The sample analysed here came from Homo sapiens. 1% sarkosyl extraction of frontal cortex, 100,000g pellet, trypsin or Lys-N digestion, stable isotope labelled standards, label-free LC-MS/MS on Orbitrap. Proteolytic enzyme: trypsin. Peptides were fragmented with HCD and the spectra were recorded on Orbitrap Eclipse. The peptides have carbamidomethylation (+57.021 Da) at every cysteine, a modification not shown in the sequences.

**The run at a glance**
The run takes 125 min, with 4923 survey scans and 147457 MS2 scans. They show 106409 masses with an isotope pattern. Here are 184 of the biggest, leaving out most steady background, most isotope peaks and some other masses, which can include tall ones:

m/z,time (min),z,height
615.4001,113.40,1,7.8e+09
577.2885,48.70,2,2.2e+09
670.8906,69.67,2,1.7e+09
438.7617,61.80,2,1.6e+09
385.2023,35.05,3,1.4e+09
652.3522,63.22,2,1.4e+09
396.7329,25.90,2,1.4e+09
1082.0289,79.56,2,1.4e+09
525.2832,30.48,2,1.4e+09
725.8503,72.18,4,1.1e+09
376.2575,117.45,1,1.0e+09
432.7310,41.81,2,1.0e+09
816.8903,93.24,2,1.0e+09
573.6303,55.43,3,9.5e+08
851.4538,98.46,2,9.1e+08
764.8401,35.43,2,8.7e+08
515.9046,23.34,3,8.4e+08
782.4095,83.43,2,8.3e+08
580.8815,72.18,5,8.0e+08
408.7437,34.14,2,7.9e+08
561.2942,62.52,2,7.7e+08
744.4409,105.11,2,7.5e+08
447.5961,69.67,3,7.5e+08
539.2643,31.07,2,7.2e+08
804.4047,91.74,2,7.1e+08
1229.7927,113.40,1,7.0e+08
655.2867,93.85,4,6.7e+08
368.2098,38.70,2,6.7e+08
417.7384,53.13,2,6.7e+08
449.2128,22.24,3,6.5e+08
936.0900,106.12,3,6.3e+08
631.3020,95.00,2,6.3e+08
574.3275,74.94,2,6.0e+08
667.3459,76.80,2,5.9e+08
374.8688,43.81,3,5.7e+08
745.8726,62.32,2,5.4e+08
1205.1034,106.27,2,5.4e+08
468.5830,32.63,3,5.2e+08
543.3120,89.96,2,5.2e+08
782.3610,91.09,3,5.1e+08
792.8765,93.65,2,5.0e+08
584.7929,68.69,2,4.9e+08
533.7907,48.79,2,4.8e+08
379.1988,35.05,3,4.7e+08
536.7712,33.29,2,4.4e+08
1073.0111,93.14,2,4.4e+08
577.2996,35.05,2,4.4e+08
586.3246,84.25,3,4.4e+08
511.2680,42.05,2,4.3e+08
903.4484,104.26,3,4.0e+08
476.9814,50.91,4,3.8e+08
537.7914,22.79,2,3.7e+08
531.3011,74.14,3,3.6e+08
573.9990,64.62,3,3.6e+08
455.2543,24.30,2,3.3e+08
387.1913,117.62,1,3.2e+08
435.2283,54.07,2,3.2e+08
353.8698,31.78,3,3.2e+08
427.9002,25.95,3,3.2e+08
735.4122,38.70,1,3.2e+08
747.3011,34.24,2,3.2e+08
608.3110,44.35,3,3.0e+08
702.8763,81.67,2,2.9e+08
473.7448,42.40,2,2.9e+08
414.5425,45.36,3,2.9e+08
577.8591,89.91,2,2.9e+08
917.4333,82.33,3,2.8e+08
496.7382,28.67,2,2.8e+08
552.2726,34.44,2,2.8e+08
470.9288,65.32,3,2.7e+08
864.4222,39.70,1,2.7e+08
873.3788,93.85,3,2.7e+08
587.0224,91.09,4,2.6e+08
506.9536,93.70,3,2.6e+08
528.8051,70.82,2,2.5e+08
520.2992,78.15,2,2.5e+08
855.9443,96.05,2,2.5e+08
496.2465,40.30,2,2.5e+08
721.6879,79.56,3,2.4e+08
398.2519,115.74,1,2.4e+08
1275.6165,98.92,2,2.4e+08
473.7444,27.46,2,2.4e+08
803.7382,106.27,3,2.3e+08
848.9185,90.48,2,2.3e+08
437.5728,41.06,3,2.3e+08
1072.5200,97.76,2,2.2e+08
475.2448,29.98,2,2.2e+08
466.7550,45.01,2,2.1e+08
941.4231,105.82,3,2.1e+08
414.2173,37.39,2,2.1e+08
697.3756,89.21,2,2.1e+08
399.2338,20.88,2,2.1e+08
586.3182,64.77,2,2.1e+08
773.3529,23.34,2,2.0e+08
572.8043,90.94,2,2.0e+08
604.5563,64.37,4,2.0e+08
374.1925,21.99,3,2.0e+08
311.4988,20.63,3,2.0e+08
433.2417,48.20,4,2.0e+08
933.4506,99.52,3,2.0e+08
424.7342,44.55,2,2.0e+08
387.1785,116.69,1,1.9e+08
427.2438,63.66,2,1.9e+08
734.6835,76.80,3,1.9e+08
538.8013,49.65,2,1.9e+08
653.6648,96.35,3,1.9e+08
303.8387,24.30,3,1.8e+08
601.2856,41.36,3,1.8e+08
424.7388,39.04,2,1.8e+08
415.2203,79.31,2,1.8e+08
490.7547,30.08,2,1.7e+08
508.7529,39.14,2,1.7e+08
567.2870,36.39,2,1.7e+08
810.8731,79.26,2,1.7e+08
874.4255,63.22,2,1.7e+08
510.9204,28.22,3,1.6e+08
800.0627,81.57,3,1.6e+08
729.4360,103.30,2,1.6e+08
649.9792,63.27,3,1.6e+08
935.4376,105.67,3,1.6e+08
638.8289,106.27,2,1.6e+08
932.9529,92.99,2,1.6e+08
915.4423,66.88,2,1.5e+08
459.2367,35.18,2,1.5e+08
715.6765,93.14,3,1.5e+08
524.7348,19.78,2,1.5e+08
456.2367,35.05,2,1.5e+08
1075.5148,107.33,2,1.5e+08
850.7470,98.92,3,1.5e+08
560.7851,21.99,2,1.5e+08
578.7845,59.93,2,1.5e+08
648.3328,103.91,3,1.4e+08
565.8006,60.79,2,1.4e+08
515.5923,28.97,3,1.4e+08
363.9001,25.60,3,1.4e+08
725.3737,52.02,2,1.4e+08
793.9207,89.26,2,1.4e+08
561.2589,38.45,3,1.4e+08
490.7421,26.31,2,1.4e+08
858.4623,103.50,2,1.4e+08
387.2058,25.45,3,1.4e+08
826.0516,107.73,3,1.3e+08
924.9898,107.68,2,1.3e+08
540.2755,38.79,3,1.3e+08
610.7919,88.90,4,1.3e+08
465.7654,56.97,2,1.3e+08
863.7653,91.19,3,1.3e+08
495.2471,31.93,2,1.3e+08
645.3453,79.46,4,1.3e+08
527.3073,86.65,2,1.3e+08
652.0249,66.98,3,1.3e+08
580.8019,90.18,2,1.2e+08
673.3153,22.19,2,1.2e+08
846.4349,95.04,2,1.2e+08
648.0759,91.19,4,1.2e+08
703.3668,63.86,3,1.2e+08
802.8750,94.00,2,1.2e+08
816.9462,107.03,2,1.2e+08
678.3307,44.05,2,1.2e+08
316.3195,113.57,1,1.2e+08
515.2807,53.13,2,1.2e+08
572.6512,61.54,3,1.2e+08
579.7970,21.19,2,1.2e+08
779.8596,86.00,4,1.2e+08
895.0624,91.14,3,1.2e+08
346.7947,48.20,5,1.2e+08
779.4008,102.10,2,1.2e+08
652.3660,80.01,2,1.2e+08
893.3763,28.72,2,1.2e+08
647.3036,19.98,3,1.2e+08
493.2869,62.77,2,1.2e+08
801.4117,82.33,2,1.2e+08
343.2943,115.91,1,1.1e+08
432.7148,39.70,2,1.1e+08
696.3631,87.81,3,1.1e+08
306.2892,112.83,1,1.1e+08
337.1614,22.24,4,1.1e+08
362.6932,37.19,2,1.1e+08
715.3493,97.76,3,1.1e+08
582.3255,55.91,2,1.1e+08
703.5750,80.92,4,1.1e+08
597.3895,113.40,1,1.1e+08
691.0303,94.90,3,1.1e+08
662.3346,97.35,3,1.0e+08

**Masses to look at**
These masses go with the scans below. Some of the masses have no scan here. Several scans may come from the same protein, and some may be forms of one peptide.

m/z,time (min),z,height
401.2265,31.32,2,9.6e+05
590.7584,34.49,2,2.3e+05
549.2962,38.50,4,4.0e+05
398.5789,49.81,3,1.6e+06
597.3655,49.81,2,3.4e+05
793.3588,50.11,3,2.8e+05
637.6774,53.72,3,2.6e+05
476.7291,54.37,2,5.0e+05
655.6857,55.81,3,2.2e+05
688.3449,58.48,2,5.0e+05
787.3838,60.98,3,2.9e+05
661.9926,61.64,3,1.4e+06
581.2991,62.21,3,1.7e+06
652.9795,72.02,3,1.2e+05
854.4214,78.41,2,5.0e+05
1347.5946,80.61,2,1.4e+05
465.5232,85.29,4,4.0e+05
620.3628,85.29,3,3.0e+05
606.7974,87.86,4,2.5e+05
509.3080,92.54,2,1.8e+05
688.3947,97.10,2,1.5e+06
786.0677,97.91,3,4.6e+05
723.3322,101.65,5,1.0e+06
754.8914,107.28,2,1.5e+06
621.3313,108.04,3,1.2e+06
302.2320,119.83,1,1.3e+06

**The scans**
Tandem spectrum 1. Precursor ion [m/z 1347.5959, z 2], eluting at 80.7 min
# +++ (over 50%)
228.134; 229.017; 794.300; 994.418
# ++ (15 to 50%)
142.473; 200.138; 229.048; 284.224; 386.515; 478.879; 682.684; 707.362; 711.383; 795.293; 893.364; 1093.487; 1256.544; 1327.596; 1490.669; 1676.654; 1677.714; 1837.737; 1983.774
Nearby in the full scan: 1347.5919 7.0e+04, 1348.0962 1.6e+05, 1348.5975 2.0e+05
Candidate peptides:
1) NIVQQQFCGEYAYVTVCNQCGR [highly likely]
From: Ubiquitin carboxyl-terminal hydrolase 48 (USP48, Q86UV5)
Annotated peaks:
200.138	a2
228.134	b2
711.383	b6
794.300	y6
893.364	y7
994.418	y8
1093.487	y9
1256.544	y10
1327.596	y11
1490.669	y12

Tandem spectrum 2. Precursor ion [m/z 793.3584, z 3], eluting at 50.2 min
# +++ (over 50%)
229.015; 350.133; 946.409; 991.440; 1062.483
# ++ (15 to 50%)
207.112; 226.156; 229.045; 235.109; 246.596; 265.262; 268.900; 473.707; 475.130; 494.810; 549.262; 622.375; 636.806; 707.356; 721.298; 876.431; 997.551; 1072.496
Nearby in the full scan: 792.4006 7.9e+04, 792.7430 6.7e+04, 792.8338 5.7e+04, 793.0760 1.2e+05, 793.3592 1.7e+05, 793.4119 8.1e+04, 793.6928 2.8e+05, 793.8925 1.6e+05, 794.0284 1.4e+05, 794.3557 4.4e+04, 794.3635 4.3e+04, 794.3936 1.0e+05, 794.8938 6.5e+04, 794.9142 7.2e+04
Candidate peptides:
1) SFDLGSPKPGDETTPQGDSADEK [about even]
From: Kalirin (KALRN, O60229), if the peptide is right
Annotated peaks:
207.112	a2
226.156	internal PK
235.109	b2
350.133	b3
473.707	y9^2
549.262	y5
721.298	y7
946.409	y9
1072.496	y21^2

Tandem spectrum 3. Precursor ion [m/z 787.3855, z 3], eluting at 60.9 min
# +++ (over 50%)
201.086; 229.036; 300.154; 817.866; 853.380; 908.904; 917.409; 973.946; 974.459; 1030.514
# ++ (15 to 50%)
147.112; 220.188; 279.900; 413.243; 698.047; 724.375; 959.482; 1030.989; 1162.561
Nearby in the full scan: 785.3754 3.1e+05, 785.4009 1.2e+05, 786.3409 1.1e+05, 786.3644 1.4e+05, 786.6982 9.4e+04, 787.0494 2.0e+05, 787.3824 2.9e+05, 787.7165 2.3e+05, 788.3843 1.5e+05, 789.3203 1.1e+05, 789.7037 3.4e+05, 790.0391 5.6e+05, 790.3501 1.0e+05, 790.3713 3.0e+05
Candidate peptides:
1) AEVLLQAGHYDADAIRECAEK as its M+1 isotope [highly likely]
From: Kalirin (KALRN, O60229)
Annotated peaks:
147.112	y1
201.086	b2
300.154	b3
413.243	b4
817.866	y14^2
853.380	y15^2
908.904	y16-NH3^2
917.409	y16^2
973.946	y17^2
1030.514	y18^2
1162.561	y10

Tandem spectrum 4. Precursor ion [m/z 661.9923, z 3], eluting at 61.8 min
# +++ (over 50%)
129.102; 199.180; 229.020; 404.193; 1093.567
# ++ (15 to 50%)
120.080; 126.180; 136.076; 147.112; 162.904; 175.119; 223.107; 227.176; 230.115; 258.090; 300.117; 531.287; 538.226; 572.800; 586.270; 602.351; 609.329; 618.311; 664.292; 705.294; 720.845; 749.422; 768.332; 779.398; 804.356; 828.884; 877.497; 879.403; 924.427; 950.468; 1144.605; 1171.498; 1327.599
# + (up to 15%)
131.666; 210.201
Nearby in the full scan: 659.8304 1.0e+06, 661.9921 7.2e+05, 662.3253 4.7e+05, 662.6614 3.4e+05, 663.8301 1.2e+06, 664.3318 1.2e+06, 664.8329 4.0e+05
Candidate peptides:
1) LLTSELGVTEHVEGDPCK [almost certain]
From: Kalirin (KALRN, O60229)
Annotated peaks:
129.102	y1-H2O
147.112	y1
199.180	a2
227.176	b2
258.090	internal PC
404.193	y3
664.292	y12^2
705.294	y6
720.845	y13^2
804.356	y7
828.884	y15^2
879.403	y16^2
1171.498	y10
1327.599	y12

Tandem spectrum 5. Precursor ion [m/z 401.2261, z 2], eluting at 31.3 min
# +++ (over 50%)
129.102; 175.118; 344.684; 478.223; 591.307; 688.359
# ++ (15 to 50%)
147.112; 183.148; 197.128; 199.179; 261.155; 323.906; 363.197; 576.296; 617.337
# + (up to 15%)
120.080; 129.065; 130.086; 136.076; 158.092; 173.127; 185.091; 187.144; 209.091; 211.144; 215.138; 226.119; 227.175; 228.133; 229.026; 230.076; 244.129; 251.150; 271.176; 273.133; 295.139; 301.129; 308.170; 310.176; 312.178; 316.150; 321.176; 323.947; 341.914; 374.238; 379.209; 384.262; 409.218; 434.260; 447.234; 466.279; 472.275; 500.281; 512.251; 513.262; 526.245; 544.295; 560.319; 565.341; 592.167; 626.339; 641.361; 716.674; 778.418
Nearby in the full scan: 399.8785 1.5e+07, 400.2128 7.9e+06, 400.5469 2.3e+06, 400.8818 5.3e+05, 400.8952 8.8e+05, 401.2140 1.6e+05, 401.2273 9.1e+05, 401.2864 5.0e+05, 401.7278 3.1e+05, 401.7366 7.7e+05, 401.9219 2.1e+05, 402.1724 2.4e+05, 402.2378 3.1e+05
Candidate peptides:
1) IPLDTSR [almost certain]
From: Kalirin (KALRN, O60229)
Annotated peaks:
158.092	y1-NH3
175.118	y1
183.148	a2
211.144	b2
344.684	y6^2
363.197	y3
478.223	y4
591.307	y5
688.359	y6
Likely also present: LKDNLGIHYK (3+), giving y1 147.112, y2 310.176, y3 447.234, y4 560.319, y5 617.337, b6 641.361

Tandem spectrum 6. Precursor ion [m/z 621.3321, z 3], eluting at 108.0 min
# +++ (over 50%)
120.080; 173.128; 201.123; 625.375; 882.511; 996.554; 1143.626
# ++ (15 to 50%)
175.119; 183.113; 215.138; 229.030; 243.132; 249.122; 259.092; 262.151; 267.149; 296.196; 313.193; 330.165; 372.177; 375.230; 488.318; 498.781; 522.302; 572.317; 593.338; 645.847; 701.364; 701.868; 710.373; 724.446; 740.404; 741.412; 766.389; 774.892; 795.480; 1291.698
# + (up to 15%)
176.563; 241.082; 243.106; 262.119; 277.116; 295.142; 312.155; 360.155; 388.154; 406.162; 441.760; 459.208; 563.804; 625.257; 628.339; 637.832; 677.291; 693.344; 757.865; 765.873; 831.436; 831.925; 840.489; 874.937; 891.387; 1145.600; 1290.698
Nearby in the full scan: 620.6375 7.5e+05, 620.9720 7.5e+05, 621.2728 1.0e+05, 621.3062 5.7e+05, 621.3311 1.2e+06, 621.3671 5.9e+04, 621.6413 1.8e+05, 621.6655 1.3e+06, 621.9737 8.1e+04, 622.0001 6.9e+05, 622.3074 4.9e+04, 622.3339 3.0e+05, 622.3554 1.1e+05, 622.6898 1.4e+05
Candidate peptides:
1) LSLEEFFNSAVHLLSR [almost certain]
From: Kalirin (KALRN, O60229)
Annotated peaks:
120.080	imm. F
173.128	a2
175.119	y1
183.113	b2-H2O
201.123	b2
215.138	internal LE-CO
241.082	internal EE-H2O
243.132	internal LE
249.122	internal EF-CO
259.092	internal EE
262.119	internal FN
262.151	y2
267.149	internal FF-CO
277.116	internal EF
295.142	internal FF
296.196	b3-H2O
312.155	internal SLE-H2O
313.193	y5^2
330.165	internal SLE
372.177	internal LEE
375.230	y3
406.162	internal EEF
441.760	y8^2
459.208	internal SLEE
488.318	y4
498.781	y9^2
563.804	y10-NH3^2
572.317	y10^2
625.375	y5
645.847	y11^2
710.373	y12^2
724.446	y6
766.389	y13-NH3^2
774.892	y13^2
795.480	y7
831.436	y14^2
882.511	y8
996.554	y9
1143.626	y10
1290.698	y11

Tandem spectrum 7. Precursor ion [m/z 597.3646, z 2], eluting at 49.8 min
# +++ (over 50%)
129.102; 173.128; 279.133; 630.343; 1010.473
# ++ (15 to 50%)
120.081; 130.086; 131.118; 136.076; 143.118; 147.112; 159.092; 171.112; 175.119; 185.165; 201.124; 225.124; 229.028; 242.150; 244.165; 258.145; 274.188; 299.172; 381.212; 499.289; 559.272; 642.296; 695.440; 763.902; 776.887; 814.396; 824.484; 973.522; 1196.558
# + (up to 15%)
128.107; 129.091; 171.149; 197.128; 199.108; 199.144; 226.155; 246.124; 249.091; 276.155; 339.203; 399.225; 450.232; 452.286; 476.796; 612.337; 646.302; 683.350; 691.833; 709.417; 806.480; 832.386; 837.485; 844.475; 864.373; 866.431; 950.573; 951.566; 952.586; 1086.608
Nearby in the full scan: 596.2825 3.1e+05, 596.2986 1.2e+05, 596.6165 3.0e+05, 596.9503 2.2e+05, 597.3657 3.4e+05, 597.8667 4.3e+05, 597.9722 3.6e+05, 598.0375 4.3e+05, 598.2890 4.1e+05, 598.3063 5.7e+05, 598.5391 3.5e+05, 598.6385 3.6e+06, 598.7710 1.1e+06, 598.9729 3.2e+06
Candidate peptides:
1) GALKEPLQLPK [almost certain]
From: Kalirin (KALRN, O60229)
Annotated peaks:
129.102	y1-H2O
130.086	y1-NH3
147.112	y1
226.155	y2-H2O
242.150	b3
244.165	y2
476.796	y8^2
499.289	b5
695.440	y6
709.417	b7
806.480	y7-H2O
824.484	y7
837.485	b8
950.573	b9
952.586	y8
Likely also present: SIM[Oxidation]TEQLETIPKEEK (3+), giving b2 201.124, y2 276.155, y5 630.343, y7 844.475, y8 973.522, y9 1086.608

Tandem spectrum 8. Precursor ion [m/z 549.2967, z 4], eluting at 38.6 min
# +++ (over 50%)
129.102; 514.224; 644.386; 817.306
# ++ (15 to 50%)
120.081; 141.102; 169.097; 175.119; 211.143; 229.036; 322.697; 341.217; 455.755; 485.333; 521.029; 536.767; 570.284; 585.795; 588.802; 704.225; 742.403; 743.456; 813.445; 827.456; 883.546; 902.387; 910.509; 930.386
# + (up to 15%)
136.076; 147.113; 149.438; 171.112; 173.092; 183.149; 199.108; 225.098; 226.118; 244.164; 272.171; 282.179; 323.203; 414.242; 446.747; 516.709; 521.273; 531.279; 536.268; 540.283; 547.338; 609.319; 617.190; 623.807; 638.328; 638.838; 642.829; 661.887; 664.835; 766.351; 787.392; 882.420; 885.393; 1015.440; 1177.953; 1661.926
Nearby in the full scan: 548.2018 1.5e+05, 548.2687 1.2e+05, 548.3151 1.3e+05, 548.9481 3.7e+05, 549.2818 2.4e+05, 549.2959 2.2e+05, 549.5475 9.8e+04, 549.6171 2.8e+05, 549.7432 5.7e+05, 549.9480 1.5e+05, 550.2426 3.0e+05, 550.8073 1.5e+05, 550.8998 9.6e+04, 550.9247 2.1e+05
Candidate peptides:
1) LPQASPRPYSSVPAGSEKPPK as its M+1 isotope [highly likely]
From: Kalirin (KALRN, O60229)
Annotated peaks:
129.102	y1-H2O
136.076	imm. Y
147.113	y1
171.112	y3^2
183.149	a2
211.143	b2
244.164	y2
341.217	y3
446.747	y9-H2O^2
455.755	y9^2
540.283	b10-H2O^2
664.835	y13-H2O^2
742.403	y7
813.445	y8
910.509	y9

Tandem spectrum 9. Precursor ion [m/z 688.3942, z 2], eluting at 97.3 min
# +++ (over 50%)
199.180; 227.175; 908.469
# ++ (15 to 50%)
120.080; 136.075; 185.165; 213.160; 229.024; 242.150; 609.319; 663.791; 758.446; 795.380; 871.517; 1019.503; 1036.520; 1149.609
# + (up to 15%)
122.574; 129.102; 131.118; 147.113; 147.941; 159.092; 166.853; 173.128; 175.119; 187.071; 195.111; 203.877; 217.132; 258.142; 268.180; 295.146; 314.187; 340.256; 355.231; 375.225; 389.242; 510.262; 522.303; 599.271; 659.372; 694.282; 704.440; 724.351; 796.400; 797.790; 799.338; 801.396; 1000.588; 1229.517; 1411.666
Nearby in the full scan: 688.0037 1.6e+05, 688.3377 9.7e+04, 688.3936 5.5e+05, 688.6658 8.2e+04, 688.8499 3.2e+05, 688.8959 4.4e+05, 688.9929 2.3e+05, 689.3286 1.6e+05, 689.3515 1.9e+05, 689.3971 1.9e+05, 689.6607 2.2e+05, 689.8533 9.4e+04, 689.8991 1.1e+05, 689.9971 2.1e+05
Candidate peptides:
1) LLIQLADSFVEK [almost certain]
From: Kalirin (KALRN, O60229)
Annotated peaks:
120.080	imm. F
129.102	y1-H2O
147.113	y1
187.071	internal AD
199.180	a2
227.175	b2
242.150	internal IQ
258.142	y2-H2O
340.256	b3
355.231	internal LIQ
375.225	y3
510.262	y9-NH3^2
609.319	y5
724.351	y6
795.380	y7
908.469	y8
1019.503	y9-NH3
1036.520	y9
1149.609	y10

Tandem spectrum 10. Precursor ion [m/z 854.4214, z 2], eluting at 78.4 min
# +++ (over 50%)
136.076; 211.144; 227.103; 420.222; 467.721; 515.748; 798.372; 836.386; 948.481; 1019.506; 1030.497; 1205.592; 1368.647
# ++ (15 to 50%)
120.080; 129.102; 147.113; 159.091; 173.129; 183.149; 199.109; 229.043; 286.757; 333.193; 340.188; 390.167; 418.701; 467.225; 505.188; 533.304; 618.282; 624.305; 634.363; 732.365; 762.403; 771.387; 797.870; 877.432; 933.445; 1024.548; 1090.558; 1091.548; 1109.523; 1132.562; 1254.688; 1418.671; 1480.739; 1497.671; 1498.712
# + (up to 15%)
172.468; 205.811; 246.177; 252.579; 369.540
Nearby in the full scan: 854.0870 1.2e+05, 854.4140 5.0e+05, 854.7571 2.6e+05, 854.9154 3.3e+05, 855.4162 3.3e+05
Candidate peptides:
1) LPEYDAAADGATISWK [highly likely]
From: Kalirin (KALRN, O60229)
Annotated peaks:
129.102	y1-H2O
136.076	imm. Y
147.113	y1
159.091	imm. W
183.149	a2
199.109	internal PE-CO
211.144	b2
227.103	internal PE
333.193	y2
340.188	b3
390.167	internal PEY
420.222	y3
533.304	y4
618.282	b5
634.363	y5
762.403	y7
797.870	y15^2
798.372	y15^2 isotope
877.432	y8
948.481	y9
1019.506	y10
1090.558	y11
1205.592	y12
1368.647	y13
1497.671	y14

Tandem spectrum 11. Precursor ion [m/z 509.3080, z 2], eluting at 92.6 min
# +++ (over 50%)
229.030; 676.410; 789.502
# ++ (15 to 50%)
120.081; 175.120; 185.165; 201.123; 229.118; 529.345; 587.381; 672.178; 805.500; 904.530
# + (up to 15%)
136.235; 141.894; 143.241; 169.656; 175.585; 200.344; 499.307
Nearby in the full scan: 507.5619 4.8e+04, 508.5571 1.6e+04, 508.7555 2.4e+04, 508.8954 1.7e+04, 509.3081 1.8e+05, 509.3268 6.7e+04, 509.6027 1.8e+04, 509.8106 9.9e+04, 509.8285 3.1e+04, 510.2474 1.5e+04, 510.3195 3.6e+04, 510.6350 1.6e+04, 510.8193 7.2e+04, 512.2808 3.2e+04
Candidate peptides:
1) LDIFLQLR [almost certain]
From: Kalirin (KALRN, O60229)
Annotated peaks:
120.081	imm. F
175.120	y1
201.123	a2
229.118	b2
529.345	y4
676.410	y5
789.502	y6
904.530	y7

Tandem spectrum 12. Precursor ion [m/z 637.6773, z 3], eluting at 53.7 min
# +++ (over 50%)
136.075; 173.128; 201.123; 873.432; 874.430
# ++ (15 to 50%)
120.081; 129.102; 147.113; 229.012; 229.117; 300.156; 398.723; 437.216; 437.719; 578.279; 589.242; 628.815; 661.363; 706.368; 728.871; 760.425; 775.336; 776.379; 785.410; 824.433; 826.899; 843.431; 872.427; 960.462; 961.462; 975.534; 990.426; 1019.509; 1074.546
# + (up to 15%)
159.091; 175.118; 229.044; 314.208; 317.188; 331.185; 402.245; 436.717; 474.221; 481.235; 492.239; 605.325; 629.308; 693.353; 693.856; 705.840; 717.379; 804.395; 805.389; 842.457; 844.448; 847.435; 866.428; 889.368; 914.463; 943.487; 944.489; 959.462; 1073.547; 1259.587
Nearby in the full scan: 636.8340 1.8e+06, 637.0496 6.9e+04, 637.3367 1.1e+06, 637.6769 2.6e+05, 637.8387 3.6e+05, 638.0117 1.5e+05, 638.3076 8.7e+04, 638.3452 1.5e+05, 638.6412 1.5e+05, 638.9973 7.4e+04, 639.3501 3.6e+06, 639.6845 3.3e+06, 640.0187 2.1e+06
Candidate peptides:
1) EVIIAKDEVAHTLTESR [almost certain]
From: RAC-gamma serine/threonine-protein kinase (AKT3, Q9Y243)
Annotated peaks:
175.118	y1
201.123	a2
229.117	b2
300.156	internal EVA
314.208	a3
492.239	y4
605.325	y5
629.308	y11^2
693.353	y12^2
693.856	y12^2 isotope
706.368	y6
728.871	y13^2
785.410	y14^2
843.431	y7
914.463	y8

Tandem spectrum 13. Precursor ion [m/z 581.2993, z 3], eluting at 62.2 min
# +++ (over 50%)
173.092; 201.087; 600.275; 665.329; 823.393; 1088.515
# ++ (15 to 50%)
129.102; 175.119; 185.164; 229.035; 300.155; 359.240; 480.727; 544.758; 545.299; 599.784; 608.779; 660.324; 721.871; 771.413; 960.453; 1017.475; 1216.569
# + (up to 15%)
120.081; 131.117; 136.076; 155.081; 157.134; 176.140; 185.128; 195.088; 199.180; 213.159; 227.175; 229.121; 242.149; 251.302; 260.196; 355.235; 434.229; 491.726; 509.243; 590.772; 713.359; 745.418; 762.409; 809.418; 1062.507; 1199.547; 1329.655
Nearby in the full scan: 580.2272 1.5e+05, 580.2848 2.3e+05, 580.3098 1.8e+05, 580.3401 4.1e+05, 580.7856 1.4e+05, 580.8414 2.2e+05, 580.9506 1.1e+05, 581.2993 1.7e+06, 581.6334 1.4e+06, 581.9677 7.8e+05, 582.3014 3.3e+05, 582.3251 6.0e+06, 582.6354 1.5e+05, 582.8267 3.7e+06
Candidate peptides:
1) AEVLLQAGHYDADAIR [almost certain]
From: Kalirin (KALRN, O60229)
Annotated peaks:
136.076	imm. Y
157.134	internal AI-CO
173.092	a2
175.119	y1
185.128	internal AI
185.164	internal VL-CO
195.088	internal GH
199.180	internal LL-CO
201.087	b2
213.159	internal VL
227.175	internal LL
229.121	y4-NH3^2
242.149	internal LQ
300.155	b3
355.235	internal LLQ
359.240	y3
480.727	y8^2
509.243	y9^2
544.758	y10^2
545.299	y5
599.784	y11-H2O^2
600.275	y11-NH3^2
660.324	y6
665.329	y12^2
713.359	y13-NH3^2
721.871	y13^2
762.409	y14-H2O^2
771.413	y14^2
823.393	y7
960.453	y8
1017.475	y9
1088.515	y10
1199.547	y11-NH3
1216.569	y11
1329.655	y12

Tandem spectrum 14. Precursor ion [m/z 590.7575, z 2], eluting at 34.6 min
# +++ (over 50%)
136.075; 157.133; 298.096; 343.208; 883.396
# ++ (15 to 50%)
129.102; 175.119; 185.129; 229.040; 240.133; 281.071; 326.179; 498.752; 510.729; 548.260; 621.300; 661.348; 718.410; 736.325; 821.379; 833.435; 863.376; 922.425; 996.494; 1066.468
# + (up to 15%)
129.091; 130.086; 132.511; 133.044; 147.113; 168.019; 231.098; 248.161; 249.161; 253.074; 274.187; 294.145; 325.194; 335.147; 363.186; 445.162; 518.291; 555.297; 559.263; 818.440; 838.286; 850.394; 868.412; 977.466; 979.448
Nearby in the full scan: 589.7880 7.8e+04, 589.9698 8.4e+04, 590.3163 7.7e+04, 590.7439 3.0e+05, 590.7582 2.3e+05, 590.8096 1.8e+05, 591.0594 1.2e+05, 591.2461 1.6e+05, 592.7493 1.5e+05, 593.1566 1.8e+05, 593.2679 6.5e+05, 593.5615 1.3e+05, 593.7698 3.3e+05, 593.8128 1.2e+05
Candidate peptides:
1) EETCINVCR [highly likely]
From: Kalirin (KALRN, O60229)
Annotated peaks:
133.044	imm. C(cam)
175.119	y1
231.098	a2
335.147	y2
548.260	y4
661.348	y5
821.379	y6
922.425	y7
Likely also present: CHFDYDPAR (2+), giving b2 298.096, y3 343.208, b3 445.162, y5 621.300, y6 736.325, b6 838.286, y7 883.396

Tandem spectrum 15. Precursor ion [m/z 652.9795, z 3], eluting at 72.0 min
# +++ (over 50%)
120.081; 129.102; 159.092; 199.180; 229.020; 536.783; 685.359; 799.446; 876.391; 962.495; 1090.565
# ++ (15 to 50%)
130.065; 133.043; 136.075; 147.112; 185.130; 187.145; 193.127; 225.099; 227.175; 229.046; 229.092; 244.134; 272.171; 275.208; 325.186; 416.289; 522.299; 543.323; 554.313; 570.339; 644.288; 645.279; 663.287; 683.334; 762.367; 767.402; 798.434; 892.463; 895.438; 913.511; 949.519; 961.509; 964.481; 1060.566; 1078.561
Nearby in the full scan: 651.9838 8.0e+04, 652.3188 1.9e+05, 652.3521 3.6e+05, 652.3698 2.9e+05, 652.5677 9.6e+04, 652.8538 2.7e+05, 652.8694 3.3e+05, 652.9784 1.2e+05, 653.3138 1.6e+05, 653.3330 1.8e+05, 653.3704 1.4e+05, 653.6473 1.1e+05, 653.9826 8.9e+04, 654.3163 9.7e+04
Candidate peptides:
1) HSFFSGVNWQDVYDKK [almost certain]
From: RAC-gamma serine/threonine-protein kinase (AKT3, Q9Y243)
Annotated peaks:
120.081	imm. F
129.102	y1-H2O
136.075	imm. Y
147.112	y1
159.092	imm. W
225.099	b2
275.208	y2
644.288	b11-H2O^2
645.279	b6-H2O
663.287	b6
762.367	b7
767.402	y6
876.391	b8
895.438	y7

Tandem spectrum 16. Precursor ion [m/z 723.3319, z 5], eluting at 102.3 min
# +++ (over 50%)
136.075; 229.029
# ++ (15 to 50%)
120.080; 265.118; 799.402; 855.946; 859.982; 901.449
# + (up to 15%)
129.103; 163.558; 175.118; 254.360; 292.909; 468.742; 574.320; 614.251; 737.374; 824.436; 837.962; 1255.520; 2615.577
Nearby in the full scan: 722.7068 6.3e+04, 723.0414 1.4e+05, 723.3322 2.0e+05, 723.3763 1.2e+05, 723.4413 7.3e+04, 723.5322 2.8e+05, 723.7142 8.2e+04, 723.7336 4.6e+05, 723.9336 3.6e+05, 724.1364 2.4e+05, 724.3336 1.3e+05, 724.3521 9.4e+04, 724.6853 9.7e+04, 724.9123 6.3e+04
Candidate peptides: no peptide assigned

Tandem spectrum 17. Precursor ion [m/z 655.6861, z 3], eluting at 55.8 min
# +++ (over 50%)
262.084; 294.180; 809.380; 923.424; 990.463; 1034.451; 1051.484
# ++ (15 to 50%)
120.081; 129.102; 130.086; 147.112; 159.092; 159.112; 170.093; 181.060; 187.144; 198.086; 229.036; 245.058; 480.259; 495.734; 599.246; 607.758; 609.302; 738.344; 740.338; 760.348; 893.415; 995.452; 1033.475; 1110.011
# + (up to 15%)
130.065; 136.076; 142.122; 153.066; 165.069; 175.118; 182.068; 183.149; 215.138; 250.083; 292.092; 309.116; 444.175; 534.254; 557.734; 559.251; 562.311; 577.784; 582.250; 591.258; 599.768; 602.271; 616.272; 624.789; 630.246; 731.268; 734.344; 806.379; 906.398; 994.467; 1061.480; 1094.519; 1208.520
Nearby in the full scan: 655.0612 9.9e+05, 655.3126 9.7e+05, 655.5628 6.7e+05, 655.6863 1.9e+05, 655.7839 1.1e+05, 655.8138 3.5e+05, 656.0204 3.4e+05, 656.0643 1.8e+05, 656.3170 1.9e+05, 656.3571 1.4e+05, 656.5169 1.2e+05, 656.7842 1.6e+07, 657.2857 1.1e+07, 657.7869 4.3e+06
Candidate peptides:
1) KLVTYLASVPSEDVCKR [highly likely]
From: Kalirin (KALRN, O60229)
Annotated peaks:
136.076	imm. Y
175.118	y1
294.180	b5-H2O^2
495.734	y8^2
562.311	y4
806.379	y6
893.415	y7
990.463	y8

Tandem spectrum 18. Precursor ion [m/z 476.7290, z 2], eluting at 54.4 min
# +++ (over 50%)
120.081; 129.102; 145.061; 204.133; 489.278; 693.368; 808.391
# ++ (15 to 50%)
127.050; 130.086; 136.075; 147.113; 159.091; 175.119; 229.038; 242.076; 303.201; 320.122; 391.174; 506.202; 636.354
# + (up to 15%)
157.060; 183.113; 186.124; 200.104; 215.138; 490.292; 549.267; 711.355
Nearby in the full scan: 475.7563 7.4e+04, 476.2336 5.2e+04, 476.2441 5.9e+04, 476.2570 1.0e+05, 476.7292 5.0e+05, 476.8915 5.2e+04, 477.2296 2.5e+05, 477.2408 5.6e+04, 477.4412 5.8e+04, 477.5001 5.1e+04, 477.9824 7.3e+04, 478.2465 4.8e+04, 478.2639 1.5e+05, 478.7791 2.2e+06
Candidate peptides:
1) GSDGFWVGK [almost certain]
From: Ubiquitin carboxyl-terminal hydrolase 48 (USP48, Q86UV5)
Annotated peaks:
120.081	imm. F
127.050	b2-H2O
129.102	y1-H2O
130.086	y1-NH3
145.061	b2
147.113	y1
159.091	imm. W
186.124	y2-H2O
204.133	y2
242.076	b3-H2O
303.201	y3
320.122	internal DGF
391.174	internal GFW
489.278	y4
506.202	internal DGFW
636.354	y5
693.368	y6
808.391	y7

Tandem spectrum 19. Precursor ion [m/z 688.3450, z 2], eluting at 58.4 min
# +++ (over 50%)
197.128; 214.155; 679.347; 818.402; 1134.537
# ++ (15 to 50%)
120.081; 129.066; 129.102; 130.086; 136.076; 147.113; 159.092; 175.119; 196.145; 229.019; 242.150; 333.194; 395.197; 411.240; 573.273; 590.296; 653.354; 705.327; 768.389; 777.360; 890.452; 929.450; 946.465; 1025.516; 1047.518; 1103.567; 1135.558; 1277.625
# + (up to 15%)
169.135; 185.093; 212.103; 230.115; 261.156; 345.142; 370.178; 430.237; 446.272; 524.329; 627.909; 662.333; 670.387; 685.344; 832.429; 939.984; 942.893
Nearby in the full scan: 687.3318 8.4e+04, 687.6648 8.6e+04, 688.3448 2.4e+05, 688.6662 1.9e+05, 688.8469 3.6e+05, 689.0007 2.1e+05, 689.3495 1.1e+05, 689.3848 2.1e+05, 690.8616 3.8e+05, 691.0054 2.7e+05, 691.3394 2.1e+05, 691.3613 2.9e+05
Candidate peptides:
1) QISTQLDQEWK [almost certain]
From: Kalirin (KALRN, O60229)
Annotated peaks:
129.102	y1-H2O
130.086	y1-NH3
147.113	y1
159.092	imm. W
212.103	internal TQ-H2O
214.155	a2
230.115	internal TQ
242.150	b2
333.194	y2
430.237	b4
573.273	y4-NH3
590.296	y4
653.354	b6-H2O
679.347	precursor-H2O^2
705.327	y5
768.389	b7-H2O
818.402	y6
929.450	y7-NH3
946.465	y7
1047.518	y8
1134.537	y9

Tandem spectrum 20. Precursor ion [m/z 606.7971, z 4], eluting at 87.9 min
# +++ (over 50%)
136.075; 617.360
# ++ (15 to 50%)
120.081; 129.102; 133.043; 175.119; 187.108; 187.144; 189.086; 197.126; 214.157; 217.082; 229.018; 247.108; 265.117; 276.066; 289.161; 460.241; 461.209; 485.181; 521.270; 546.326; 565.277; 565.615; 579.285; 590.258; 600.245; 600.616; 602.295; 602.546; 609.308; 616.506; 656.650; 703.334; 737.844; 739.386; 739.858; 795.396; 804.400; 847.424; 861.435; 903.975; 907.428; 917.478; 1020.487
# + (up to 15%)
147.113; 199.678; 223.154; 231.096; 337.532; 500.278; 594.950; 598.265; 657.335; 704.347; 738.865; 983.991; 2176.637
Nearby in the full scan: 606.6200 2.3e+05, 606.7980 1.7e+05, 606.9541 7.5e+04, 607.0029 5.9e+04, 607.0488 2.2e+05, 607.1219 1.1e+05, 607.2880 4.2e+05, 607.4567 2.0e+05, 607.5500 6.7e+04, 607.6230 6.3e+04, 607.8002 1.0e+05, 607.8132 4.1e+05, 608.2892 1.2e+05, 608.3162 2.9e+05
Candidate peptides:
1) QLTDCISEFLKEEKLEGDNR [almost certain]
From: Ubiquitin carboxyl-terminal hydrolase 48 (USP48, Q86UV5)
Annotated peaks:
120.081	imm. F
133.043	imm. C(cam)
175.119	y1
214.157	a2
289.161	y2
461.209	y4
565.277	y14^3
565.615	y14^3 isotope
590.258	y5
600.245	b5-H2O
602.295	precursor-H2O^4
602.546	precursor-NH3^4
609.308	y10^2
657.335	y11-NH3^2
703.334	y6
739.386	y12^2
795.396	y13-NH3^2
847.424	y14^2
861.435	b14^2
903.975	y15^2
983.991	y16^2

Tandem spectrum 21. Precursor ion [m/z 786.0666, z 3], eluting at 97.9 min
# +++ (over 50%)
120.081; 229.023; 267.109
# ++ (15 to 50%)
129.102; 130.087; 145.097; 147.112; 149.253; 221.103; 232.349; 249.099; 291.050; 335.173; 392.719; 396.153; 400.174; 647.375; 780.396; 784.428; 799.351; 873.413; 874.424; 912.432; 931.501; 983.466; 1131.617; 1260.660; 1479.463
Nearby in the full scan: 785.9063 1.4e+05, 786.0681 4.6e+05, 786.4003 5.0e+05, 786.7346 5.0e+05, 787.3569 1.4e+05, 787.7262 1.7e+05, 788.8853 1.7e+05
Candidate peptides:
1) EHEQFQLAIESLFHATSLQK [almost certain]
From: Kalirin (KALRN, O60229)
Annotated peaks:
120.081	imm. F
129.102	y1-H2O
130.087	y1-NH3
147.112	y1
249.099	b2-H2O
267.109	b2
392.719	y7^2
396.153	b3
400.174	b6^2
647.375	y6
780.396	precursor-NH3^3
784.428	y7
799.351	b6
912.432	b7
931.501	y8
983.466	b8
1131.617	y10
1260.660	y11

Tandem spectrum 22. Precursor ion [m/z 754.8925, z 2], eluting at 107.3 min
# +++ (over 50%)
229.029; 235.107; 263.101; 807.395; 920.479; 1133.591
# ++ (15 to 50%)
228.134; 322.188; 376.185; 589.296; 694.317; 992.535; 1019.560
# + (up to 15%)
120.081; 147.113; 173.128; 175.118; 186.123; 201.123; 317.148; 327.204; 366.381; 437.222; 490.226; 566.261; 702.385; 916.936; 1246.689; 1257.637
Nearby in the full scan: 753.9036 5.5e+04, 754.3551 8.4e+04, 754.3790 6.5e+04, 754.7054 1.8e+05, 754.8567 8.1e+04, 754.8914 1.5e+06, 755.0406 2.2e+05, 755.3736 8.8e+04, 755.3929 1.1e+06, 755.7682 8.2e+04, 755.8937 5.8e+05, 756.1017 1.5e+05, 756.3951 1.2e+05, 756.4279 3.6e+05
Candidate peptides:
1) DFINVILQEDFR [almost certain]
From: Kalirin (KALRN, O60229)
Annotated peaks:
120.081	imm. F
175.118	y1
228.134	internal IN
235.107	a2
263.101	b2
322.188	y2
327.204	internal INV
376.185	b3
437.222	y3
490.226	b4
566.261	y4
589.296	b5
694.317	y5
702.385	b6
807.395	y6
920.479	y7
1019.560	y8
1133.591	y9
1246.689	y10

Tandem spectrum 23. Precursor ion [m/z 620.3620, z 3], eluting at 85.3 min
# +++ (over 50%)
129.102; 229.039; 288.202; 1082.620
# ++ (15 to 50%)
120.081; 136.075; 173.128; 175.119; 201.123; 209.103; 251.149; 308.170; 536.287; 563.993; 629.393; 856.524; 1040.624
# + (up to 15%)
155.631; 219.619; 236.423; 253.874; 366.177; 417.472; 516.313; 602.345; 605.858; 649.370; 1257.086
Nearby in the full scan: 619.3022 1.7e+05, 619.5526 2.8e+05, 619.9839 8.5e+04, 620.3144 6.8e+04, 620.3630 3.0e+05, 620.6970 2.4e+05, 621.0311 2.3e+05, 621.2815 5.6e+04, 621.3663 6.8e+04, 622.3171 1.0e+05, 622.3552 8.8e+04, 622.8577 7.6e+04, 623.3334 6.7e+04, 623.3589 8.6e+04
Candidate peptides:
1) VAHLDIKPENLLIDLR [almost certain]
From: Kalirin (KALRN, O60229)
Annotated peaks:
175.119	y1
209.103	internal AH
251.149	internal HL
288.202	y2
308.170	b3
366.177	internal HLD
516.313	y4
536.287	b5
605.858	y10^2
629.393	y5
649.370	b6
856.524	y7
1082.620	y9

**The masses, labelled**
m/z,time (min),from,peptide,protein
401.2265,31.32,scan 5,IPLDTSR,KALRN
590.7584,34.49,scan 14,EETCINVCR,KALRN
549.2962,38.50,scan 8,LPQASPRPYSSVPAGSEKPPK as its M+1 isotope,KALRN
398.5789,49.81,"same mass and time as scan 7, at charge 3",GALKEPLQLPK,KALRN
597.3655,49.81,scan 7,GALKEPLQLPK,KALRN
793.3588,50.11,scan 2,SFDLGSPKPGDETTPQGDSADEK (uncertain),"KALRN, if the peptide is right"
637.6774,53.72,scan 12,EVIIAKDEVAHTLTESR,AKT3
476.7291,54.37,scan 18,GSDGFWVGK,USP48
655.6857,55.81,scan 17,KLVTYLASVPSEDVCKR,KALRN
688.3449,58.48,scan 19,QISTQLDQEWK,KALRN
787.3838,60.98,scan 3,AEVLLQAGHYDADAIRECAEK as its M+1 isotope,KALRN
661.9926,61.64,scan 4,LLTSELGVTEHVEGDPCK,KALRN
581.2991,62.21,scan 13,AEVLLQAGHYDADAIR,KALRN
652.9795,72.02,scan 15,HSFFSGVNWQDVYDKK,AKT3
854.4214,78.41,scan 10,LPEYDAAADGATISWK,KALRN
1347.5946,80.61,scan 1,NIVQQQFCGEYAYVTVCNQCGR,USP48
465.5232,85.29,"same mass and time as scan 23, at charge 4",VAHLDIKPENLLIDLR,KALRN
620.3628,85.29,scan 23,VAHLDIKPENLLIDLR,KALRN
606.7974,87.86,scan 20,QLTDCISEFLKEEKLEGDNR,USP48
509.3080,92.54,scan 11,LDIFLQLR,KALRN
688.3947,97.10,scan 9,LLIQLADSFVEK,KALRN
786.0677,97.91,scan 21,EHEQFQLAIESLFHATSLQK,KALRN
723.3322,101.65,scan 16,not assigned,-
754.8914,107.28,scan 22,DFINVILQEDFR,KALRN
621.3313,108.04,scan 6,LSLEEFFNSAVHLLSR,KALRN
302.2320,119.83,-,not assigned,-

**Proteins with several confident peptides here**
- Scans 1, 18 and 20: 3 peptides of Ubiquitin carboxyl-terminal hydrolase 48 (USP48, Q86UV5). These scans cover residues 207-228, 248-267 and 588-596 of its 1035 residues.
- Scans 3, 4, 5, 6, 7, 8, 9, 10, 11, 13, 14, 17, 19, 21, 22 and 23: 16 peptides of Kalirin (KALRN, O60229). These scans cover residues 76-92, 188-203, 391-401, 765-772, 932-951, 963-983, 1190-1201, 1526-1543, 1588-1598, 2258-2278, 2662-2677, 2799-2814, 2886-2894, 2913-2924 and 2948-2954 of its 2986 residues. Scan 2 may belong here too.
- Scans 12 and 15: 2 peptides of RAC-gamma serine/threonine-protein kinase (AKT3, Q9Y243). These scans cover residues 182-198 and 402-417 of its 479 residues.